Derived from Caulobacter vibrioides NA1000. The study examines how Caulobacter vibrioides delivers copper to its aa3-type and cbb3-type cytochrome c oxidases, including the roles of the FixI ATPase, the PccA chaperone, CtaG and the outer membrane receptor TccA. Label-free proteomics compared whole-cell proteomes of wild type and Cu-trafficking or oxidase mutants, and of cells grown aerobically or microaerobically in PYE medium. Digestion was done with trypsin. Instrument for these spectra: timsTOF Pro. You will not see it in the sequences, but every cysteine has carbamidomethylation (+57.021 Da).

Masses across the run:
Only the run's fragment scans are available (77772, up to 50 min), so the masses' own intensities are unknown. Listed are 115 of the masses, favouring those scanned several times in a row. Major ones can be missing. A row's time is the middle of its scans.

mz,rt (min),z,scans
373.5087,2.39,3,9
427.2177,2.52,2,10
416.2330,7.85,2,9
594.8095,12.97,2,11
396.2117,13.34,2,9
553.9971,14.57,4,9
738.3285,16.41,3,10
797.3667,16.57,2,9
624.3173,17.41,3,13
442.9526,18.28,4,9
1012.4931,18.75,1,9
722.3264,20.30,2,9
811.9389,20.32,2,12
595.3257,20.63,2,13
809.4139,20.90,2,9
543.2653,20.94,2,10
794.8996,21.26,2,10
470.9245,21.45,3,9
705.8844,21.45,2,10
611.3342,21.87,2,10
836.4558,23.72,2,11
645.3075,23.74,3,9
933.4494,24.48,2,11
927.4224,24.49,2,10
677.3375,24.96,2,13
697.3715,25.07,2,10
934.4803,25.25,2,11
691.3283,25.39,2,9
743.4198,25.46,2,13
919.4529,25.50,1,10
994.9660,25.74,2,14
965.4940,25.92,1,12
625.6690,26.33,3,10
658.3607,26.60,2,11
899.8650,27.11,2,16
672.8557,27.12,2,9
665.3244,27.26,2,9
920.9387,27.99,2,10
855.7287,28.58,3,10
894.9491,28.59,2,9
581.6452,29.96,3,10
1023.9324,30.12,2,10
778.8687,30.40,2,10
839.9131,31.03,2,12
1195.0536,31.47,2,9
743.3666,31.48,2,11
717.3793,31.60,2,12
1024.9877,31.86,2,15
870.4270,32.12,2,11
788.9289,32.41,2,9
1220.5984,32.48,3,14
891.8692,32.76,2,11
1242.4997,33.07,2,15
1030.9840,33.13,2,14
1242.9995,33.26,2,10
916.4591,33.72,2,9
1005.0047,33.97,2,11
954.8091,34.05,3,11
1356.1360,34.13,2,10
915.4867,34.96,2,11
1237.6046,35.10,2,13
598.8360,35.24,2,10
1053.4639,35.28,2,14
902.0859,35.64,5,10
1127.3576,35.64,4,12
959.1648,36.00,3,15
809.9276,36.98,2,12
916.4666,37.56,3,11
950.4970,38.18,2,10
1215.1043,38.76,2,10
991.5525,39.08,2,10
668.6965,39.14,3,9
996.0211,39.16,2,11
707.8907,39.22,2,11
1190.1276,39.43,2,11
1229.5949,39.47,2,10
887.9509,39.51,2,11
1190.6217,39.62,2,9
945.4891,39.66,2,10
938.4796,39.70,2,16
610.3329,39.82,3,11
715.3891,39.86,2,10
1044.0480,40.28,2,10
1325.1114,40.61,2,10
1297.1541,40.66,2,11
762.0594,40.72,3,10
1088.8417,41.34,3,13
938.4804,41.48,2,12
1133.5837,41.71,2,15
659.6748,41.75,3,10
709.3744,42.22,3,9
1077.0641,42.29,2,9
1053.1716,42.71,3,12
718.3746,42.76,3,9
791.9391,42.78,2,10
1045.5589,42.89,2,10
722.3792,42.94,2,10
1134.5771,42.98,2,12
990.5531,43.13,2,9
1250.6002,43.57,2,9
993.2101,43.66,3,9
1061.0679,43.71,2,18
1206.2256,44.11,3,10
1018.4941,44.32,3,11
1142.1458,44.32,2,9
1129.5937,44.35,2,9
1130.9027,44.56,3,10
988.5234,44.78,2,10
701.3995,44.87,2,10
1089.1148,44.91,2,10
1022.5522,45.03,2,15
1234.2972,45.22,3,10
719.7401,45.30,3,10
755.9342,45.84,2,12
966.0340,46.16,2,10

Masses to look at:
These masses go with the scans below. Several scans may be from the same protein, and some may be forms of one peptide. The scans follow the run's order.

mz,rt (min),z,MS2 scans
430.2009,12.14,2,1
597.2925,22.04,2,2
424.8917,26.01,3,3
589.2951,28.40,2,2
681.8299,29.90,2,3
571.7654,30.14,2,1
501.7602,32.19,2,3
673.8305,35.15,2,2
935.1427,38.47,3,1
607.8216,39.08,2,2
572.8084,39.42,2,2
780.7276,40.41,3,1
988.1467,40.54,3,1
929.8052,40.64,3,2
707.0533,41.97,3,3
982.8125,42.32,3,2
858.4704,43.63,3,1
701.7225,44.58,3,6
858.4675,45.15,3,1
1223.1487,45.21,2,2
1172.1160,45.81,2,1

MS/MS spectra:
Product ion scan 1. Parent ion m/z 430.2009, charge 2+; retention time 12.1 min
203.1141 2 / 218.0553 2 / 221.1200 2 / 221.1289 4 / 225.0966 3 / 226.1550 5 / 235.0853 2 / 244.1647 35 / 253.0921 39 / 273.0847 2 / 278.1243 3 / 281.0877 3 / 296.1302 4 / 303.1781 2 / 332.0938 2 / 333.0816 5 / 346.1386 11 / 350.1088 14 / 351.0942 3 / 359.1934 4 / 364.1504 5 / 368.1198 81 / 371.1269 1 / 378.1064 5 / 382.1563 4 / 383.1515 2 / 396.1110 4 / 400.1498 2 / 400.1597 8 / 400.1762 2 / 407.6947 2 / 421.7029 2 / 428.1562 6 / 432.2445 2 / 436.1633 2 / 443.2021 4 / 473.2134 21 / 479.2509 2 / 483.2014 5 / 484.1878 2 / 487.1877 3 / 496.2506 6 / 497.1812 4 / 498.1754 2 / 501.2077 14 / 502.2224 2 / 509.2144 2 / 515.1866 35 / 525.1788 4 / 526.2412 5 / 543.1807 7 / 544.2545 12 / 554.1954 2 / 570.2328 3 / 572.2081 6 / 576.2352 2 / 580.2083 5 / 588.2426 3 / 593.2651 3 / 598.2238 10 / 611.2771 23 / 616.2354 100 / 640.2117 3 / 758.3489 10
Peptide matches:
#1 TFDHDPK, 99%
From: 3-amino-5-hydroxybenzoic acid synthase family (CCNA_03726, A0A0H3CCY7)
Ions assigned:
221.13 a2
226.16 y2-18
244.16 y2
346.14 b3-18
359.19 y3
364.15 b3
368.12 int DHD
400.16 int FDH
473.21 a4
483.20 b4-18
496.25 y4
501.21 b4
515.19 int FDHD
588.24 a5
593.27 y5-18
598.22 b5-18
611.28 y5
616.24 b5
758.35 y6

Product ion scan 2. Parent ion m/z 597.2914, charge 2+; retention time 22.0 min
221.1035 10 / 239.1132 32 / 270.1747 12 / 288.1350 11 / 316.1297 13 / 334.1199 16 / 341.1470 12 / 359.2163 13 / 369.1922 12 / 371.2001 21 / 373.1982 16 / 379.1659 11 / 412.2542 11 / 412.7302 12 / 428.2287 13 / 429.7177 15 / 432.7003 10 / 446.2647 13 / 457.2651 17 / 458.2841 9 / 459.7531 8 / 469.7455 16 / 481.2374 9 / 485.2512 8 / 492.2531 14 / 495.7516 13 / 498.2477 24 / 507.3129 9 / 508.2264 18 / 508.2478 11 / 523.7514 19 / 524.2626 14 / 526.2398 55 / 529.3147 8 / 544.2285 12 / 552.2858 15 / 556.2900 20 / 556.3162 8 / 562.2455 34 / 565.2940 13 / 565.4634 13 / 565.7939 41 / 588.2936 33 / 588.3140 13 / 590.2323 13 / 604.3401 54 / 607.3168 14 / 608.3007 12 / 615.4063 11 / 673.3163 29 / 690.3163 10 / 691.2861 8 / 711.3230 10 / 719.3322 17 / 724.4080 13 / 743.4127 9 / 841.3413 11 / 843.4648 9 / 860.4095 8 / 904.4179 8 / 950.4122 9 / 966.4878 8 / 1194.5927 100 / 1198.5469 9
Peptide matches:
#1 FGM[Oxidation]THFVNPK, 90%
From: S-(hydroxymethyl)glutathione dehydrogenase (CCNA_02601, A0A0H3CCJ0)
Ions assigned:
334.12 b3-18
371.20 y6(2+)
457.27 y4
523.75 y9(2+)
590.23 b5
604.34 y5
950.41 b8

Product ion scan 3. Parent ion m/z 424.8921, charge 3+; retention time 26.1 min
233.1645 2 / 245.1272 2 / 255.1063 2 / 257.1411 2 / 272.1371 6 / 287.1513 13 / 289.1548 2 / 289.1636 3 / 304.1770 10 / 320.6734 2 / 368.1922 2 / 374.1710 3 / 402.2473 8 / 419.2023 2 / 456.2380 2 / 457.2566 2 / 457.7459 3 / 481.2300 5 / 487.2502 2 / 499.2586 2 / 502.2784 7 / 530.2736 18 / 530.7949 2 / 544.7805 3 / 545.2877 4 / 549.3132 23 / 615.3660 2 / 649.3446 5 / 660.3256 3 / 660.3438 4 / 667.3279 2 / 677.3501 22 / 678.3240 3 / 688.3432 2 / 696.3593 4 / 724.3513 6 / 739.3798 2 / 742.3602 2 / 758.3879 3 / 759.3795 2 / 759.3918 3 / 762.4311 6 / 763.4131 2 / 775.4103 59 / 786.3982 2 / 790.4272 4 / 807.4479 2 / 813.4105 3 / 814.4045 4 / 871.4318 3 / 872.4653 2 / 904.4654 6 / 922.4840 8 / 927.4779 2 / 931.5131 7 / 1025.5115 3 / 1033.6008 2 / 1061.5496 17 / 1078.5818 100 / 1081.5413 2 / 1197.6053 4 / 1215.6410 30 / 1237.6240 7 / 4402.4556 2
Peptide matches:
#1 GHFRPEFLNR, 99%
From: Chaperone protein ClpB (clpB, Q9A9T4)
Ions assigned:
272.14 y2-17
289.15 b5-18(2+)
289.16 y2
304.18 int FR
374.17 int PEF
402.25 y3
457.26 y7-18(2+)
457.75 y7-17(2+)
481.23 b4-17
530.27 int FRPE
530.79 y8-18(2+)
549.31 y4
660.34 y5-18
696.36 a6
724.35 b6
758.39 y6-17
775.41 y6
871.43 b7
931.51 y7
1061.55 y8-17
1078.58 y8
1215.64 y9

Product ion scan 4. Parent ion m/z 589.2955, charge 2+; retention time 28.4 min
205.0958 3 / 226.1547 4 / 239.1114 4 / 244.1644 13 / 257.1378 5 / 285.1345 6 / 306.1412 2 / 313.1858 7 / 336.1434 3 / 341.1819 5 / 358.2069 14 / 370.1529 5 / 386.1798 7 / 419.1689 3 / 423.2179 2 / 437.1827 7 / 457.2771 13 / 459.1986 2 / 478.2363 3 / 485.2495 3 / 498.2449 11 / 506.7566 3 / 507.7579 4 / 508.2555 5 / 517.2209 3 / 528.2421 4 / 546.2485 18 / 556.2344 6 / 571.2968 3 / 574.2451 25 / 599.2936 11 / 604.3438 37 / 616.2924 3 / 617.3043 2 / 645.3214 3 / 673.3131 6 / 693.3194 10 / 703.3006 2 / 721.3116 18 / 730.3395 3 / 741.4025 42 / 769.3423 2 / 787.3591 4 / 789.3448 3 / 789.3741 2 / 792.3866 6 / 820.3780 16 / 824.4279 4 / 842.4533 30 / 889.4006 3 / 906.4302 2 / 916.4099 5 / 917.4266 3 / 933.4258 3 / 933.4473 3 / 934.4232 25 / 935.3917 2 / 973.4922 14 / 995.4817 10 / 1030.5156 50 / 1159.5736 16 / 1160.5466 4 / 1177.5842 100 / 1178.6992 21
Compared with scan 2, the neutral mass is about 15.99 Da lighter. The peaks in common include scan 2's y4 and y5. Shifted by that mass: that scan's b5 to 574.25, b8 to 934.42.
Peptide matches:
#1 FGMTHFVNPK, 99%
From: S-(hydroxymethyl)glutathione dehydrogenase (CCNA_02601, A0A0H3CCJ0)
Ions assigned:
205.10 b2
226.15 y2-18
239.11 int TH
244.16 y2
257.14 int HF-28
285.13 int HF
336.14 b3
341.18 y3-17
358.21 y3
370.15 int MTH
386.18 int THF
419.17 b4-18
437.18 b4
457.28 y4
459.20 b8-17(2+)
478.24 y8-18(2+)
485.25 int THFV
498.24 int HFVN
506.76 y9-18(2+)
517.22 int MTHF
546.25 a5
556.23 b5-18
574.25 b5
604.34 y5
693.32 a6
703.30 b6-18
721.31 b6
741.40 y6
792.39 a7
820.38 b7
824.43 y7-18
842.45 y7
906.43 a8
916.41 b8-18
934.42 b8
973.49 y8
1030.52 y9
1177.58 parent

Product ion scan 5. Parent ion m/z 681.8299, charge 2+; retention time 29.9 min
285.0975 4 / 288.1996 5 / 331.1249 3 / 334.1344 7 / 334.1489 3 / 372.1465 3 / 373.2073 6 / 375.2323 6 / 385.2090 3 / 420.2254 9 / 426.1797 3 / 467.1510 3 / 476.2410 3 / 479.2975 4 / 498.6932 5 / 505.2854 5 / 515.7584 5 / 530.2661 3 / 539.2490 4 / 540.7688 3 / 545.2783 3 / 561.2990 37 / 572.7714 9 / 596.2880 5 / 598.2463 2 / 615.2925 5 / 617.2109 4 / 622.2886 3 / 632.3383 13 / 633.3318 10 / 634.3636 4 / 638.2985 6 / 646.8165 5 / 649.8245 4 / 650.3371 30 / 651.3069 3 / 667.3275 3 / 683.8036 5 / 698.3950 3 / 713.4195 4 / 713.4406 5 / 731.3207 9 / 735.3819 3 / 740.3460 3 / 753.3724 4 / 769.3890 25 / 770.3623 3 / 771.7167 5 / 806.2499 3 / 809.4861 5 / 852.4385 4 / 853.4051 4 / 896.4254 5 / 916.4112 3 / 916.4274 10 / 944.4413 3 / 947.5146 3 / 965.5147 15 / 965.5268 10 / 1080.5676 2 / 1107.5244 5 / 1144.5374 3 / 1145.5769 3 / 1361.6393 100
Peptide matches:
#1 AFDLM[Oxidation]HAGESIR, 99%
From: S-(hydroxymethyl)glutathione dehydrogenase (CCNA_02601, A0A0H3CCJ0)
Ions assigned:
288.20 y2
334.13 b3
375.23 y3
540.77 y10-64(2+)
561.30 y5
572.77 y10(2+)
632.34 y6
649.82 parent-64(2+)
731.32 b6
769.39 y7
916.43 y8
965.51 y9-64
1144.54 y10

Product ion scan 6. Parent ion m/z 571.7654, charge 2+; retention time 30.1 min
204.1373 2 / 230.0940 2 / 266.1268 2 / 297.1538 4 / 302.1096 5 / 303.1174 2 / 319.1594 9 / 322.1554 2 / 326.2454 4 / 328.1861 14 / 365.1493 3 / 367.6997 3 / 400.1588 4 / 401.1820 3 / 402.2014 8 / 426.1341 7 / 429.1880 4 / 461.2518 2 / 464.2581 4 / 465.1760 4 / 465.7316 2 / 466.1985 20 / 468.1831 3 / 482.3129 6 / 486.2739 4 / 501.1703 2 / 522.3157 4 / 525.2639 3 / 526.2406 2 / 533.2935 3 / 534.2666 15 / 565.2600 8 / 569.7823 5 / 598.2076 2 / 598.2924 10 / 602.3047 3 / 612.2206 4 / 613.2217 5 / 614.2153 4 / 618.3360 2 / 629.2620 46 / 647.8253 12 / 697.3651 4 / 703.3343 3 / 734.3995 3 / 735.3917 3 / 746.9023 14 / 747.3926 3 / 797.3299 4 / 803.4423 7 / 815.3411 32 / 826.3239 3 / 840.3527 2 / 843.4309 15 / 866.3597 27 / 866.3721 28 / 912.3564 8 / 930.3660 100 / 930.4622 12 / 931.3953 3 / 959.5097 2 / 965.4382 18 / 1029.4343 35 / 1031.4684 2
Peptide matches:
#1 IVDWYM[Oxidation]DGK, 99%
From: S-(hydroxymethyl)glutathione dehydrogenase (CCNA_02601, A0A0H3CCJ0)
Ions assigned:
204.14 y2
319.16 y3
328.19 b3
401.18 int VDW
402.20 y4-64
426.13 int YM[Oxidation]D
465.18 int DWY
466.20 y4
565.26 y5-64
629.26 y5
797.33 y6-18
815.34 y6
866.37 y7-64
912.36 y7-18
930.37 y7
965.44 y8-64
1029.43 y8

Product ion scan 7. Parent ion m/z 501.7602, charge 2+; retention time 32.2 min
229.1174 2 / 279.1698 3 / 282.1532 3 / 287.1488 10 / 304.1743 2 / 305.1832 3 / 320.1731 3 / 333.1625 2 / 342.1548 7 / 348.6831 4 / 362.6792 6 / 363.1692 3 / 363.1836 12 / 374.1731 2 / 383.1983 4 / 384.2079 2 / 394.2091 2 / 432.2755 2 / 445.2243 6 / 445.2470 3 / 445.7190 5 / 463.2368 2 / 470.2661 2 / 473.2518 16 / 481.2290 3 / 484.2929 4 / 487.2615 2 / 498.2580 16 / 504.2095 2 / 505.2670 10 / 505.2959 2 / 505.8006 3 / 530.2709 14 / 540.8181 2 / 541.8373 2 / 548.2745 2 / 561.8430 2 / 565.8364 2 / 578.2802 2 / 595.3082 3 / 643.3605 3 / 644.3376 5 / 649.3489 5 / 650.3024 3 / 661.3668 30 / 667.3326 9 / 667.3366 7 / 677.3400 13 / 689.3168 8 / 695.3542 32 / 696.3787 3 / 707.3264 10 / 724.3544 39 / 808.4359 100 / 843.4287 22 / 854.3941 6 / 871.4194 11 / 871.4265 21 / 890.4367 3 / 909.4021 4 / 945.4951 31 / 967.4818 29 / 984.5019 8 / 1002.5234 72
Compared with scan 3, this peptide measures about 270.15 Da lighter. Shared peaks include that scan's b6 and b7. Moved by the same mass: scan 3's y4 to 279.17 (y2 here), y6 to 505.27 (y4 here), y7 to 661.37 (y5 here), y8 to 808.44 (y6 here), y9 to 945.50 (y7 here).
Peptide matches:
#1 GHFRPEFL, 99%
From: Chaperone protein ClpB (clpB, Q9A9T4)
Ions assigned:
279.17 y2
304.17 int FR
342.15 b3
362.68 b6(2+)
374.17 int PEF
470.27 a4
473.25 y7(2+)
481.23 b4-17
487.26 y4-18
498.26 b4
505.27 y4
530.27 int FRPE
578.28 b5-17
595.31 b5
643.36 y5-18
644.34 y5-17
661.37 y5
707.33 b6-17
724.35 b6
808.44 y6
843.43 a7
854.39 b7-17
871.42 b7
945.50 y7

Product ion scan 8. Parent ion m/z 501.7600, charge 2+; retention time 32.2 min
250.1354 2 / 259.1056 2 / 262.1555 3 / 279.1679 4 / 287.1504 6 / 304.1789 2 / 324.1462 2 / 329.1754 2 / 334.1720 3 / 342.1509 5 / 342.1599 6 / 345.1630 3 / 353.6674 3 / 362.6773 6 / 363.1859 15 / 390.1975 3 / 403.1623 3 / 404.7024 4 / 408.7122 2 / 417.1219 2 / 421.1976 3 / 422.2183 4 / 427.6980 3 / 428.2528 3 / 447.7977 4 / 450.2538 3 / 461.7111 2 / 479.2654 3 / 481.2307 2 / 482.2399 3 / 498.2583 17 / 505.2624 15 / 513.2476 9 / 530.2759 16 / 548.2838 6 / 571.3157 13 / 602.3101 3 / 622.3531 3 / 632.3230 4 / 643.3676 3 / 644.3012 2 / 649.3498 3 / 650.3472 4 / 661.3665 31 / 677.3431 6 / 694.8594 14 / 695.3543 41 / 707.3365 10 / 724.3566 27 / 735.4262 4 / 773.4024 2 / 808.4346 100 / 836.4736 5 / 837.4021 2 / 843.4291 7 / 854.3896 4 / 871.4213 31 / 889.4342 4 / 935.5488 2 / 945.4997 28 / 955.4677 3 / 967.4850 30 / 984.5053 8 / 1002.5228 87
The same precursor as scan 7 and at about the same time. The peaks in common include scan 7's b6, b6(2+), b7, y2, y4, y5, y6 and y7.
Peptide matches:
#1 GHFRPEFL, 99%
From: Chaperone protein ClpB (clpB, Q9A9T4)
Ions assigned:
279.17 y2
304.18 int FR
324.15 b3-18
342.16 b3
362.68 b6(2+)
390.20 y3-18
427.70 b7-17(2+)
481.23 b4-17
498.26 b4
505.26 y4
530.28 int FRPE
643.37 y5-18
661.37 y5
707.34 b6-17
724.36 b6
808.43 y6
843.43 a7
854.39 b7-17
871.42 b7
945.50 y7

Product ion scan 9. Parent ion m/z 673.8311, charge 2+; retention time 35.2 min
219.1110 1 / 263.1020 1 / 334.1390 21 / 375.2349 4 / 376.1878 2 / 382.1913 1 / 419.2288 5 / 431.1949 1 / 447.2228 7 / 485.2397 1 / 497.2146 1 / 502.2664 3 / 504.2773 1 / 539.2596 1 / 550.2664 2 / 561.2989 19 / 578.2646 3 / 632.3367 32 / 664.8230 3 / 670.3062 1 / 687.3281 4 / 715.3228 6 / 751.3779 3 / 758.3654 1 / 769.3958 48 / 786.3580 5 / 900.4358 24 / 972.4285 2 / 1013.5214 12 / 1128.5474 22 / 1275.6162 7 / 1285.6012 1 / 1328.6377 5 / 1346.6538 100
Against scan 5, the neutral mass is about 16.00 Da lighter. The peaks in common include scan 5's b3, y3, y5, y6 and y7. Shifted by that mass: that scan's b6 to 715.32, y8 to 900.44, y10 to 1128.55.
Peptide matches:
#1 AFDLMHAGESIR, 99%
From: S-(hydroxymethyl)glutathione dehydrogenase (CCNA_02601, A0A0H3CCJ0)
Ions assigned:
219.11 b2
263.10 int FD
334.14 b3
375.23 y3
376.19 int FDL
382.19 int LMH
419.23 a4
447.22 b4
497.21 int DLMH
504.28 y4
550.27 a5
561.30 y5
578.26 b5
632.34 y6
664.82 parent-18(2+)
687.33 a6
715.32 b6
751.38 y7-18
758.37 a7
769.40 y7
786.36 b7
900.44 y8
972.43 b9
1013.52 y9
1128.55 y10
1275.62 y11
1346.65 parent

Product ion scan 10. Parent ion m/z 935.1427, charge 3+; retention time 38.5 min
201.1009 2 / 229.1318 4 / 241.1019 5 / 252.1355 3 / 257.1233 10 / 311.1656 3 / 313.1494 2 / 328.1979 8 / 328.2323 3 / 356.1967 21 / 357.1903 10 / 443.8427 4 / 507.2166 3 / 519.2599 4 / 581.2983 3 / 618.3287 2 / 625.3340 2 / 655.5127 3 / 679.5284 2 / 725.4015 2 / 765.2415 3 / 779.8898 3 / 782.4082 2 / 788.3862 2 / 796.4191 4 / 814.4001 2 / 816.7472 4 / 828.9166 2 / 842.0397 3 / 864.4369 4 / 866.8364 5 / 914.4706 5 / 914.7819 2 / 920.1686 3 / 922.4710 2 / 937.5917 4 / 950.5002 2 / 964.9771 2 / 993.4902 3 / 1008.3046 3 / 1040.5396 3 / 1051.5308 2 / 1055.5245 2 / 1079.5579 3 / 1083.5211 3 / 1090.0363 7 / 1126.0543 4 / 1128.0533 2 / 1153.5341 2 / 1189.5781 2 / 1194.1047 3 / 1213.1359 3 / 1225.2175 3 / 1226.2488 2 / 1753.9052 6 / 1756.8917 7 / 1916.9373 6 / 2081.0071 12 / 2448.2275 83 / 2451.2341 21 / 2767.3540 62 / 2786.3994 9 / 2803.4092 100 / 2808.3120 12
Peptide matches:
#1 AQGVPTAVYYPVPM[Oxidation]HVQAPYAQFPR, 90%
From: 3-amino-5-hydroxybenzoic acid synthase family (CCNA_03726, A0A0H3CCY7)
Ions assigned:
229.13 a3
257.12 b3
328.20 a4
356.20 b4
618.33 y5
625.33 b7
814.40 b15(2+)
828.92 y14(2+)
1090.04 y18(2+)
1753.91 y15
1916.94 y16
2448.23 y21
2803.41 parent

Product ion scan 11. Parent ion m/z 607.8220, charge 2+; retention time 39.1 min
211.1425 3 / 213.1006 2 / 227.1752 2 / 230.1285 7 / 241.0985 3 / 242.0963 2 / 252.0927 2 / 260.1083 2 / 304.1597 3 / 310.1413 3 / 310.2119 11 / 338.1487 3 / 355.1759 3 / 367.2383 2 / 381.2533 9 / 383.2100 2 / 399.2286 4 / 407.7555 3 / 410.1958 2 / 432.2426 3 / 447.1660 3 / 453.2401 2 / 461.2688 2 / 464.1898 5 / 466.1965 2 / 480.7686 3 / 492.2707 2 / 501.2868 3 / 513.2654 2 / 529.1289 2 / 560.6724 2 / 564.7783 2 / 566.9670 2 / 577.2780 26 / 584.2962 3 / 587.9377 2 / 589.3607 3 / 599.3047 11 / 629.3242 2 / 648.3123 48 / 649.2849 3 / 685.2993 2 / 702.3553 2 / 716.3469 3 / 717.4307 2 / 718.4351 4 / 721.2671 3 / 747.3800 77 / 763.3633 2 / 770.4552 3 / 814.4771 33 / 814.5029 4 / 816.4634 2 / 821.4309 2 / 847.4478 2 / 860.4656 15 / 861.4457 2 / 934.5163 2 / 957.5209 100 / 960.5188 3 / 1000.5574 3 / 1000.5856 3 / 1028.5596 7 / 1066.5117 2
Peptide matches:
#1 WAPIVALCER, 99%
From: ABC transporter permease protein (CCNA_02403, A0A0H3CC01)
Ions assigned:
211.14 int PI
230.13 a2
304.16 y2
310.21 int PIV
355.18 b3
447.17 y3-17
464.19 y3
577.28 y4
599.30 parent-17(2+)
648.31 y5
747.38 y6
860.47 y7
957.52 y8
1028.56 y9

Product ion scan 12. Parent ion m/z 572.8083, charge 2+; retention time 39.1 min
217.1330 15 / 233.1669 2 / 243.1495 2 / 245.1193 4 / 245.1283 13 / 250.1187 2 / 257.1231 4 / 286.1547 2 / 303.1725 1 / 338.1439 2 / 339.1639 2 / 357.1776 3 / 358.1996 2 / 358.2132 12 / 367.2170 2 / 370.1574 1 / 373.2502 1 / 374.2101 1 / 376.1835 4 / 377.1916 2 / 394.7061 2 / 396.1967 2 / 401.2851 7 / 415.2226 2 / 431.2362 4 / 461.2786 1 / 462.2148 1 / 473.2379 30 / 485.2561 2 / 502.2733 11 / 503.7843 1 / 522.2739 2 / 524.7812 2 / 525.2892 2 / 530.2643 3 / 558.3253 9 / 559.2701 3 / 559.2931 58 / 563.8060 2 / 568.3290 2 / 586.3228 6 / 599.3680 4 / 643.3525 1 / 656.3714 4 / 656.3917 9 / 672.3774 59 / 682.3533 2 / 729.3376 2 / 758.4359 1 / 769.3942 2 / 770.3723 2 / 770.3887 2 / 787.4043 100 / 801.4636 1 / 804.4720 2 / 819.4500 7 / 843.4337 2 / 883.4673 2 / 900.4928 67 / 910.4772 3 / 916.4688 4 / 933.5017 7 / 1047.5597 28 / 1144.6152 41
Peptide matches:
#1 PFIDLGAQQR, 99%
From: 3-amino-5-hydroxybenzoic acid synthase family (CCNA_03726, A0A0H3CCY7)
Ions assigned:
217.13 a2
245.13 b2
257.12 int QQ
286.15 y2-17
303.17 y2
357.18 int DLGA
358.21 b3
376.18 int FID
431.24 y3
473.24 b4
502.27 y4
558.33 a5
559.29 y5
563.81 parent-18(2+)
586.32 b5
643.35 b6
672.38 y6
769.39 y7-18
770.37 y7-17
787.40 y7
883.47 y8-17
900.49 y8
1047.56 y9
1144.62 parent

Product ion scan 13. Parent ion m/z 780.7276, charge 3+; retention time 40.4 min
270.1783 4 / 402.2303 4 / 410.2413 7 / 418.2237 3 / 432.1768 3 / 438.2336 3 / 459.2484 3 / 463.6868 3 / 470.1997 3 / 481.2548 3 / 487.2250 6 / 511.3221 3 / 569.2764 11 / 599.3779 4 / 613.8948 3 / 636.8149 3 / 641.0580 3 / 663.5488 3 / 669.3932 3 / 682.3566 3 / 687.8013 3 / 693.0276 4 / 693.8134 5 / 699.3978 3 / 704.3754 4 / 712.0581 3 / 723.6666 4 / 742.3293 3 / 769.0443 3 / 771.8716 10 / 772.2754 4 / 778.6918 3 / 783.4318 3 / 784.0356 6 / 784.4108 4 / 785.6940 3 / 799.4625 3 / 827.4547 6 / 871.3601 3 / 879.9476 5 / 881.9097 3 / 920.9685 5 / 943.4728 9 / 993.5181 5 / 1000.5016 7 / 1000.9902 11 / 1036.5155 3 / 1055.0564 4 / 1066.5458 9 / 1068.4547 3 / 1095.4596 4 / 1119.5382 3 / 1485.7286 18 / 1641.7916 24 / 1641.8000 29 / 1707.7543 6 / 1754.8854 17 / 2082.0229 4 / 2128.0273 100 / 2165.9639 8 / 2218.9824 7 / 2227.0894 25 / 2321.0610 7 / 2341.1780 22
Peptide matches:
#1 LVGANMIVGVDINPDREEWGR, 99%
From: S-(hydroxymethyl)glutathione dehydrogenase (CCNA_02601, A0A0H3CCJ0)
Ions assigned:
270.18 b3
418.22 y3
438.23 b5-17
569.28 b6-17
682.36 b7-17
693.81 y11(2+)
699.40 b7
771.87 y13(2+)
943.47 y16(2+)
1000.50 y17(2+)
1485.73 y12
1641.80 y14
1754.89 y15
2128.03 y19
2227.09 y20

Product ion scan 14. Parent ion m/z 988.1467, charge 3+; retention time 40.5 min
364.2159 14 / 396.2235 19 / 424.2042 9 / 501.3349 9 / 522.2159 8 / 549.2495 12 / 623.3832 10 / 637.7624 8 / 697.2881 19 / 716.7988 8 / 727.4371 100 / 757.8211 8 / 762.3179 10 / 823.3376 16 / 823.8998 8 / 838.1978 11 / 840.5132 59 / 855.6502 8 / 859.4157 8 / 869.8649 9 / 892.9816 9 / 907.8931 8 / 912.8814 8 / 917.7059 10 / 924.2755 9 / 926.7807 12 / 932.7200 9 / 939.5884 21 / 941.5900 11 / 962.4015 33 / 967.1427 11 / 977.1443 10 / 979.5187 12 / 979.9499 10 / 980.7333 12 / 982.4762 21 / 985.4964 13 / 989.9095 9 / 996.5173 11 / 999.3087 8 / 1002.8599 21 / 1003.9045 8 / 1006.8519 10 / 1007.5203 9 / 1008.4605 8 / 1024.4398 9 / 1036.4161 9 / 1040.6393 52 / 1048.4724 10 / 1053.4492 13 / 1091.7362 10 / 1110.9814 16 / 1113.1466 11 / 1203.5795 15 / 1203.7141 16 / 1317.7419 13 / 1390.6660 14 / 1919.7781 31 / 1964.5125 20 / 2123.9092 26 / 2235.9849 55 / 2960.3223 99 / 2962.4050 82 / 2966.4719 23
Peptide matches:
#1 GQPIYHYM[Oxidation]GCSTFSNYTVLPEIAVAK, 90%
From: S-(hydroxymethyl)glutathione dehydrogenase (CCNA_02601, A0A0H3CCJ0)
Ions assigned:
364.22 y7(2+)
396.22 b4
501.33 y5
697.29 b12-18(2+)
727.44 y7
823.34 b14(2+)
840.51 y8
859.42 b7
939.59 y9
982.48 parent-17(3+)
1003.90 b17-17(2+)
1040.64 y10
1053.45 b18-17(2+)
1203.71 y11
1317.74 y12
2235.98 b19
2962.41 parent

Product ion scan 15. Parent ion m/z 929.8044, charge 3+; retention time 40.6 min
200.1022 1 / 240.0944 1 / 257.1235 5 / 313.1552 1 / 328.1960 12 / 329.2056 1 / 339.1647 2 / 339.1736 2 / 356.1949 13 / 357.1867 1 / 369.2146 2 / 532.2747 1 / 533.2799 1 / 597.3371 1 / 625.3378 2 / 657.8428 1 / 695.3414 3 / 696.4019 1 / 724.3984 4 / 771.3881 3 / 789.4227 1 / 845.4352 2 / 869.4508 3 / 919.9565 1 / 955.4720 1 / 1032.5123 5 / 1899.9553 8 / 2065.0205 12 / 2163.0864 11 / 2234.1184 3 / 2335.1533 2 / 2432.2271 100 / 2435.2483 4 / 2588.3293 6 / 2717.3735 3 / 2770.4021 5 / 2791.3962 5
Relative to scan 10, the neutral mass is about 16.01 Da lighter. Shared peaks include scan 10's b3, b4 and b7. Moved by the same mass: scan 10's y21 to 2432.23.
Peptide matches:
#1 AQGVPTAVYYPVPMHVQAPYAQFPR, 90%
From: 3-amino-5-hydroxybenzoic acid synthase family (CCNA_03726, A0A0H3CCY7)
Ions assigned:
200.10 b2
240.09 b3-17
257.12 b3
328.20 a4
339.16 b4-17
356.19 b4
369.21 int VPTA
532.27 int PTAVY
597.34 a7
625.34 b7
695.34 int PTAVYY
696.40 a8
724.40 b8
771.39 y13(2+)
869.45 y15(2+)
919.96 b17(2+)
955.47 b18(2+)
1032.51 y17(2+)
2163.09 y18
2234.12 y19
2335.15 y20
2432.23 y21
2588.33 y23

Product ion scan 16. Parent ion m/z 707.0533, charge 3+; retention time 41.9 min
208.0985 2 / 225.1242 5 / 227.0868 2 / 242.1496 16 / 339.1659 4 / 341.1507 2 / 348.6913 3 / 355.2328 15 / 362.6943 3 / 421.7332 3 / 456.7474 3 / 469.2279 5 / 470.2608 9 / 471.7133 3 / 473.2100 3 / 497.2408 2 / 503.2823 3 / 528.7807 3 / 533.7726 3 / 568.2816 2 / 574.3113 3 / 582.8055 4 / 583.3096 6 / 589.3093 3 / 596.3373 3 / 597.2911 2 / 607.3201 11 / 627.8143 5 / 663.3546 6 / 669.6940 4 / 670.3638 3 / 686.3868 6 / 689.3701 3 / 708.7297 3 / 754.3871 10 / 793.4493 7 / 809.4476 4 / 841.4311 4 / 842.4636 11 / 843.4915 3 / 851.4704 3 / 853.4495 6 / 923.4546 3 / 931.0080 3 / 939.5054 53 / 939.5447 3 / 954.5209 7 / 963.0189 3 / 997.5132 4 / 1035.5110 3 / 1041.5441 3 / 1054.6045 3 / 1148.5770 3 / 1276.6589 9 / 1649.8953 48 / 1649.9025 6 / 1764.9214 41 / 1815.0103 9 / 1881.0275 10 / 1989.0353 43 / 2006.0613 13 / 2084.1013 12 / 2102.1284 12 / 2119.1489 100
Peptide matches:
#1 IQIDPM[Oxidation]ITHVLPLEEINK, 99%
From: S-(hydroxymethyl)glutathione dehydrogenase (CCNA_02601, A0A0H3CCJ0)
Ions assigned:
225.12 b2-17
242.15 b2
355.23 b3
421.73 y7(2+)
469.23 int PLEE
470.26 b4
503.28 y4
582.81 b10(2+)
596.34 y10(2+)
842.46 y7
939.51 y16(2+)
1054.60 y9
1649.90 y14
1764.92 y15
1989.04 y17-17
2006.06 y17
2119.15 parent

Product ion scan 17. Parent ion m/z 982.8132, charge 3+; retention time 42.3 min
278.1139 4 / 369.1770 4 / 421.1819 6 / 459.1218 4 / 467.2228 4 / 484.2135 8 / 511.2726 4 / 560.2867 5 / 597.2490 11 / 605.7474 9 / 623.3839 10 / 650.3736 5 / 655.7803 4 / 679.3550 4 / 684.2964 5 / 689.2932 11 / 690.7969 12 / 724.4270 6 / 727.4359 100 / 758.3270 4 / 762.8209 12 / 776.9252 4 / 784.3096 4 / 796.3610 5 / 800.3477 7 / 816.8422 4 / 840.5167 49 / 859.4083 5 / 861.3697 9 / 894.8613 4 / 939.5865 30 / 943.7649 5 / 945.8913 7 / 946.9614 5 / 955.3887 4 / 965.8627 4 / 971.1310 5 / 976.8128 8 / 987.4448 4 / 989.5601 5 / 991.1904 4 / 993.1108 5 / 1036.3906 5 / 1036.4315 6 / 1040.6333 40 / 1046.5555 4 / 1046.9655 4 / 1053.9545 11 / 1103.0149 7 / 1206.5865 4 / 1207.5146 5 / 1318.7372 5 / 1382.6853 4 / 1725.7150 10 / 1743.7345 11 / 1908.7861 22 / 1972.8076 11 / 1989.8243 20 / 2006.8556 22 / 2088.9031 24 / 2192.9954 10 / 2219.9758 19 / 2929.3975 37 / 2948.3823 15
Relative to scan 14, this peptide measures about 16.00 Da lighter. The peaks in common include that scan's b7, y7, y8, y9 and y10. Moved by the same mass: scan 14's b19 to 2219.98.
Peptide matches:
#1 GQPIYHYMGCSTFSNYTVLPEIAVAK, 90%
From: S-(hydroxymethyl)glutathione dehydrogenase (CCNA_02601, A0A0H3CCJ0)
Ions assigned:
278.11 int NY
650.37 y12-18(2+)
689.29 b12-18(2+)
727.44 y7
762.82 b13-18(2+)
840.52 y8
859.41 b7
939.59 y9
976.81 parent-18(3+)
1040.63 y10
1053.95 b18(2+)
1725.72 b15-18
1743.73 b15
1989.82 b17-18
2088.90 b18-18
2219.98 b19

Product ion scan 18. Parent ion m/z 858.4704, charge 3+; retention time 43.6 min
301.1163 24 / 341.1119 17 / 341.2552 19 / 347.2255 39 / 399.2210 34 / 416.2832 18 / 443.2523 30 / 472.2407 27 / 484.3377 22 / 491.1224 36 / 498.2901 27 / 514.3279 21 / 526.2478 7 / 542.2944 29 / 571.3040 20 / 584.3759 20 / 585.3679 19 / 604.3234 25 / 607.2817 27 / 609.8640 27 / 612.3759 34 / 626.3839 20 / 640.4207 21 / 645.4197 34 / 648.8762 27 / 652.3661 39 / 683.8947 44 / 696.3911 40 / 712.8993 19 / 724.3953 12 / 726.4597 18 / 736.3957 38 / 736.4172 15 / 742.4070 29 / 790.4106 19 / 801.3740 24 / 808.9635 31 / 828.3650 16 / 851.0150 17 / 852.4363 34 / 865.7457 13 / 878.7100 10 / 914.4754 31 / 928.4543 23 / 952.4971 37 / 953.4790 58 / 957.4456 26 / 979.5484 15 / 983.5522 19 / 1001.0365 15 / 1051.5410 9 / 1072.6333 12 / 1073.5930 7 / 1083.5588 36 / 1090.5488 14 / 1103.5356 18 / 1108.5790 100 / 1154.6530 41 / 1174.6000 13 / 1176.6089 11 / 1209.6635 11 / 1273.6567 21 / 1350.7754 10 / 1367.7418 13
Peptide matches:
#1 KLLAGEIEDGGVIAVGVTDGQLSFGK, 90%
From: Chaperone protein ClpB (clpB, Q9A9T4)
Ions assigned:
301.12 int DGQ
542.29 b11(2+)
604.32 y12(2+)
612.38 b6
683.89 b14(2+)
696.39 y14(2+)
736.40 y7
952.50 b9-17
1051.54 y10
1083.56 b11
1090.55 y11-18
1108.58 y11
1176.61 b24-18(2+)

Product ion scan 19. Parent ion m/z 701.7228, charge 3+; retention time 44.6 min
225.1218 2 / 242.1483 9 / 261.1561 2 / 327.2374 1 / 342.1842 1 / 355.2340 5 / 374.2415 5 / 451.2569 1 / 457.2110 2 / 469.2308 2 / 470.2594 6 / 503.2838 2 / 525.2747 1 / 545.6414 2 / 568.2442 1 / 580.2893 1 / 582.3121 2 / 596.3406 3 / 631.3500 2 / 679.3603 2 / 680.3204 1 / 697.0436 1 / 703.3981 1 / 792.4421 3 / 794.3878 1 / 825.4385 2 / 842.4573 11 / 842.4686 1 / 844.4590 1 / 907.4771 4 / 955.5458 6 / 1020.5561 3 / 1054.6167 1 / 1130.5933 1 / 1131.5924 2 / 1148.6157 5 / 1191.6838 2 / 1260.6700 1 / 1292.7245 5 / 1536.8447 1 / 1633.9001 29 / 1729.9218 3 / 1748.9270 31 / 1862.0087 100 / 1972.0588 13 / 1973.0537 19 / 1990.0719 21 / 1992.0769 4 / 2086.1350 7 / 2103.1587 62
Against scan 16, this peptide measures about 15.99 Da lighter. Shared peaks include scan 16's b2, b3, b4, y4, y7, y9 and y10(2+). Shifted by that mass: that scan's y14 to 1633.90, y15 to 1748.93, y17 to 1990.07.
Peptide matches:
#1 IQIDPMITHVLPLEEINK, 99%
From: S-(hydroxymethyl)glutathione dehydrogenase (CCNA_02601, A0A0H3CCJ0)
Ions assigned:
225.12 b2-17
242.15 b2
261.16 y2
327.24 a3
342.18 int PMI
355.23 b3
374.24 y3
457.21 int IDPM
469.23 int PLEE
470.26 b4
503.28 y4
525.27 b9(2+)
580.29 int PMITH
582.31 int PLEEI
596.34 y10(2+)
631.35 b11(2+)
679.36 int PMITHV
825.44 y7-17
842.46 y7
955.55 y8
1054.62 y9
1130.59 b10-18
1131.59 b10-17
1148.62 b10
1191.68 y10
1292.72 y11
1536.84 y13
1633.90 y14
1729.92 b15
1748.93 y15
1862.01 y16
1972.06 y17-18
1973.05 y17-17
1990.07 y17
2103.16 parent

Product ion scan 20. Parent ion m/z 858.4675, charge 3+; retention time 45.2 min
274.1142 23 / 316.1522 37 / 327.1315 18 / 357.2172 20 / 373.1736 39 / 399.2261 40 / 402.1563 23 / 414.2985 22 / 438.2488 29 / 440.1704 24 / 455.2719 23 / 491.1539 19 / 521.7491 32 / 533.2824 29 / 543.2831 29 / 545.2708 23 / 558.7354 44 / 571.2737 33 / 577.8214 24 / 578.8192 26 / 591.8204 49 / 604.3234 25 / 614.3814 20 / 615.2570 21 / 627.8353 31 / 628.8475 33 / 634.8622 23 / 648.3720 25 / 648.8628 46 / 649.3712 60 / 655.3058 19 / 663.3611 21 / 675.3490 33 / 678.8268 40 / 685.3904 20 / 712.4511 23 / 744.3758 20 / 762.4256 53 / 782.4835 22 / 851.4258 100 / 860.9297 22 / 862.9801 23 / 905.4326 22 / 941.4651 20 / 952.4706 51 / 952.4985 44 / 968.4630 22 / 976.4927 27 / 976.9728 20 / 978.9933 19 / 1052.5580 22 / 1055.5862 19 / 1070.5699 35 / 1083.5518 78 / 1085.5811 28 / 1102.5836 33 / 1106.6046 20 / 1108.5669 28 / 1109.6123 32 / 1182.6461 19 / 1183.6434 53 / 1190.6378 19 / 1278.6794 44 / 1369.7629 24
Same precursor as scan 18, but 2 min later. The peaks in common include scan 18's b11, y11 and y12(2+).
Peptide matches:
#1 KLLAGEIEDGGVIAVGVTDGQLSFGK, 90%
From: Chaperone protein ClpB (clpB, Q9A9T4)
Ions assigned:
316.15 int VTD
357.22 int VGVT
373.17 int GVTD
533.28 b11-18(2+)
591.82 b12(2+)
604.32 y12(2+)
648.37 b13(2+)
851.43 y8
952.47 y9
952.50 b9-17
1083.55 b11
1108.57 y11
1182.65 b12
1278.68 y13

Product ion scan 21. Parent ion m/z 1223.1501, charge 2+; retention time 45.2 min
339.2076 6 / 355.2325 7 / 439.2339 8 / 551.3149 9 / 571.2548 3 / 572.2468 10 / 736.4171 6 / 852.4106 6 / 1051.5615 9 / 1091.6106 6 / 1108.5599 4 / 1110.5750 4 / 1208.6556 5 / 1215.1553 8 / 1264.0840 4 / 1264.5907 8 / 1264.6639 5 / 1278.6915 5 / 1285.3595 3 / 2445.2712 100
Peptide matches:
#1 LLAGEIEDGGVIAVGVTDGQLSFGK, 60%
From: Chaperone protein ClpB (clpB, Q9A9T4), if the peptide is right
Ions assigned:
355.23 b4
551.31 y5
1051.56 y10
1108.56 y11
1278.69 y13
2445.27 parent

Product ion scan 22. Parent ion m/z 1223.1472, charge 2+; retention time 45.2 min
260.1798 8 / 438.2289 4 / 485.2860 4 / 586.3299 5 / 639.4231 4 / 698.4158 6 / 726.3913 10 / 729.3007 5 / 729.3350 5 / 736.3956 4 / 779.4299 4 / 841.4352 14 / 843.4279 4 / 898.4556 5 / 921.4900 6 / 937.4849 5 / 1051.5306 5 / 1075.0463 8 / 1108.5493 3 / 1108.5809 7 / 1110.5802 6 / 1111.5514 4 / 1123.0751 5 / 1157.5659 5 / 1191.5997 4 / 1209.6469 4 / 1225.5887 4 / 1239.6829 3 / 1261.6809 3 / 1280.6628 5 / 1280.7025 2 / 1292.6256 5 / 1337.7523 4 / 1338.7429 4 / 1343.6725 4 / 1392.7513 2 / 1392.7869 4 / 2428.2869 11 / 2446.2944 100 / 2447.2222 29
Peptide matches:
#1 LLAGEIEDGGVIAVGVTDGQLSFGK, 90%
From: Chaperone protein ClpB (clpB, Q9A9T4)
Ions assigned:
438.23 y4
726.39 b7
736.40 y7
841.44 b8
898.46 b9
1051.53 y10
1108.55 y11
1337.75 b14

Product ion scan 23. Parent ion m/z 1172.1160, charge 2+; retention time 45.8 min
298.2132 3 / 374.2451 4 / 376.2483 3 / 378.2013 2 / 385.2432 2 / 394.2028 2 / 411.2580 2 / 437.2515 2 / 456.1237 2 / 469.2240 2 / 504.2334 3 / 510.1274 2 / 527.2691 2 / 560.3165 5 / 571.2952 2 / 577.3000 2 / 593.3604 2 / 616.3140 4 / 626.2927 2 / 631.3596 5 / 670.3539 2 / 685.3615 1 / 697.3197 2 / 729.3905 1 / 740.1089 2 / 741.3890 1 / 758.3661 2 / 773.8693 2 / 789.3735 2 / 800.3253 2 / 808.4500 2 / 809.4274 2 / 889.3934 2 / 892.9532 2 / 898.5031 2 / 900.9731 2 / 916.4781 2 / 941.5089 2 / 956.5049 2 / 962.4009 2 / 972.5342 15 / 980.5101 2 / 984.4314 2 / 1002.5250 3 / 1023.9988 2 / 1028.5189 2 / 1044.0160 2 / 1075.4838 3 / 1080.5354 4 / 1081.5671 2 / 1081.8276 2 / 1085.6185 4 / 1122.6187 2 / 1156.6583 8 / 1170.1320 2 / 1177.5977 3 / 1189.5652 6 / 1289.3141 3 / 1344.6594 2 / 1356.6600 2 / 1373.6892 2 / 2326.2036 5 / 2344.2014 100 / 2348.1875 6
Peptide matches:
#1 LALSCANGTDAIALPLMAWGIGK, 90%
From: 3-amino-5-hydroxybenzoic acid synthase family (CCNA_03726, A0A0H3CCY7)
Ions assigned:
298.21 b3
374.25 y4
385.24 b4
527.27 b5-18
560.32 y5
616.31 b6
631.36 y6
972.53 y9
1085.62 y10
1156.66 y11

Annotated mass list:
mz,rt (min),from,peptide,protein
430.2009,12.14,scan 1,TFDHDPK,3-amino-5-hydroxybenzoic acid synthase family (A0A0H3CCY7)
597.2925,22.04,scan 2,FGM[Oxidation]THFVNPK,S-(hydroxymethyl)glutathione dehydrogenase (A0A0H3CCJ0)
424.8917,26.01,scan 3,GHFRPEFLNR,clpB
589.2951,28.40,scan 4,FGMTHFVNPK,S-(hydroxymethyl)glutathione dehydrogenase (A0A0H3CCJ0)
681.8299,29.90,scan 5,AFDLM[Oxidation]HAGESIR,S-(hydroxymethyl)glutathione dehydrogenase (A0A0H3CCJ0)
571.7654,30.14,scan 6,IVDWYM[Oxidation]DGK,S-(hydroxymethyl)glutathione dehydrogenase (A0A0H3CCJ0)
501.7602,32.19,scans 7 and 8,GHFRPEFL,clpB
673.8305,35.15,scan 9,AFDLMHAGESIR,S-(hydroxymethyl)glutathione dehydrogenase (A0A0H3CCJ0)
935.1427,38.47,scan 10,AQGVPTAVYYPVPM[Oxidation]HVQAPYAQFPR,3-amino-5-hydroxybenzoic acid synthase family (A0A0H3CCY7)
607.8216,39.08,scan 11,WAPIVALCER,ABC transporter permease protein (A0A0H3CC01)
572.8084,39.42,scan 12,PFIDLGAQQR,3-amino-5-hydroxybenzoic acid synthase family (A0A0H3CCY7)
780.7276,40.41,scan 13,LVGANMIVGVDINPDREEWGR,S-(hydroxymethyl)glutathione dehydrogenase (A0A0H3CCJ0)
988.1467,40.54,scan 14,GQPIYHYM[Oxidation]GCSTFSNYTVLPEIAVAK,S-(hydroxymethyl)glutathione dehydrogenase (A0A0H3CCJ0)
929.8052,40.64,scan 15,AQGVPTAVYYPVPMHVQAPYAQFPR,3-amino-5-hydroxybenzoic acid synthase family (A0A0H3CCY7)
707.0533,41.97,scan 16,IQIDPM[Oxidation]ITHVLPLEEINK,S-(hydroxymethyl)glutathione dehydrogenase (A0A0H3CCJ0)
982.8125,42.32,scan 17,GQPIYHYMGCSTFSNYTVLPEIAVAK,S-(hydroxymethyl)glutathione dehydrogenase (A0A0H3CCJ0)
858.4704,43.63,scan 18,KLLAGEIEDGGVIAVGVTDGQLSFGK,clpB
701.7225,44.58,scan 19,IQIDPMITHVLPLEEINK,S-(hydroxymethyl)glutathione dehydrogenase (A0A0H3CCJ0)
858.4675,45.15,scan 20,KLLAGEIEDGGVIAVGVTDGQLSFGK,clpB
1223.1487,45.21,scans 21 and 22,LLAGEIEDGGVIAVGVTDGQLSFGK,clpB
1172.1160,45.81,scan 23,LALSCANGTDAIALPLMAWGIGK,3-amino-5-hydroxybenzoic acid synthase family (A0A0H3CCY7)

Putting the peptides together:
- Scans 1, 10, 12, 15 and 23: 4 peptides of 3-amino-5-hydroxybenzoic acid synthase family (CCNA_03726, A0A0H3CCY7). These scans cover residues 4-13, 53-75, 233-239 and 321-345 of its 386 residues.
- Scans 2, 4, 5, 6, 9, 13, 14, 16, 17 and 19: 6 peptides of S-(hydroxymethyl)glutathione dehydrogenase (CCNA_02601, A0A0H3CCJ0). These scans cover residues 129-154, 208-228, 230-239 and 326-364 of its 369 residues.
- Scans 3, 7, 8, 18, 20 and 22: 4 peptides of Chaperone protein ClpB (clpB, Q9A9T4). These scans cover residues 745-754 and 830-855 of its 859 residues. Scan 21 may belong here too.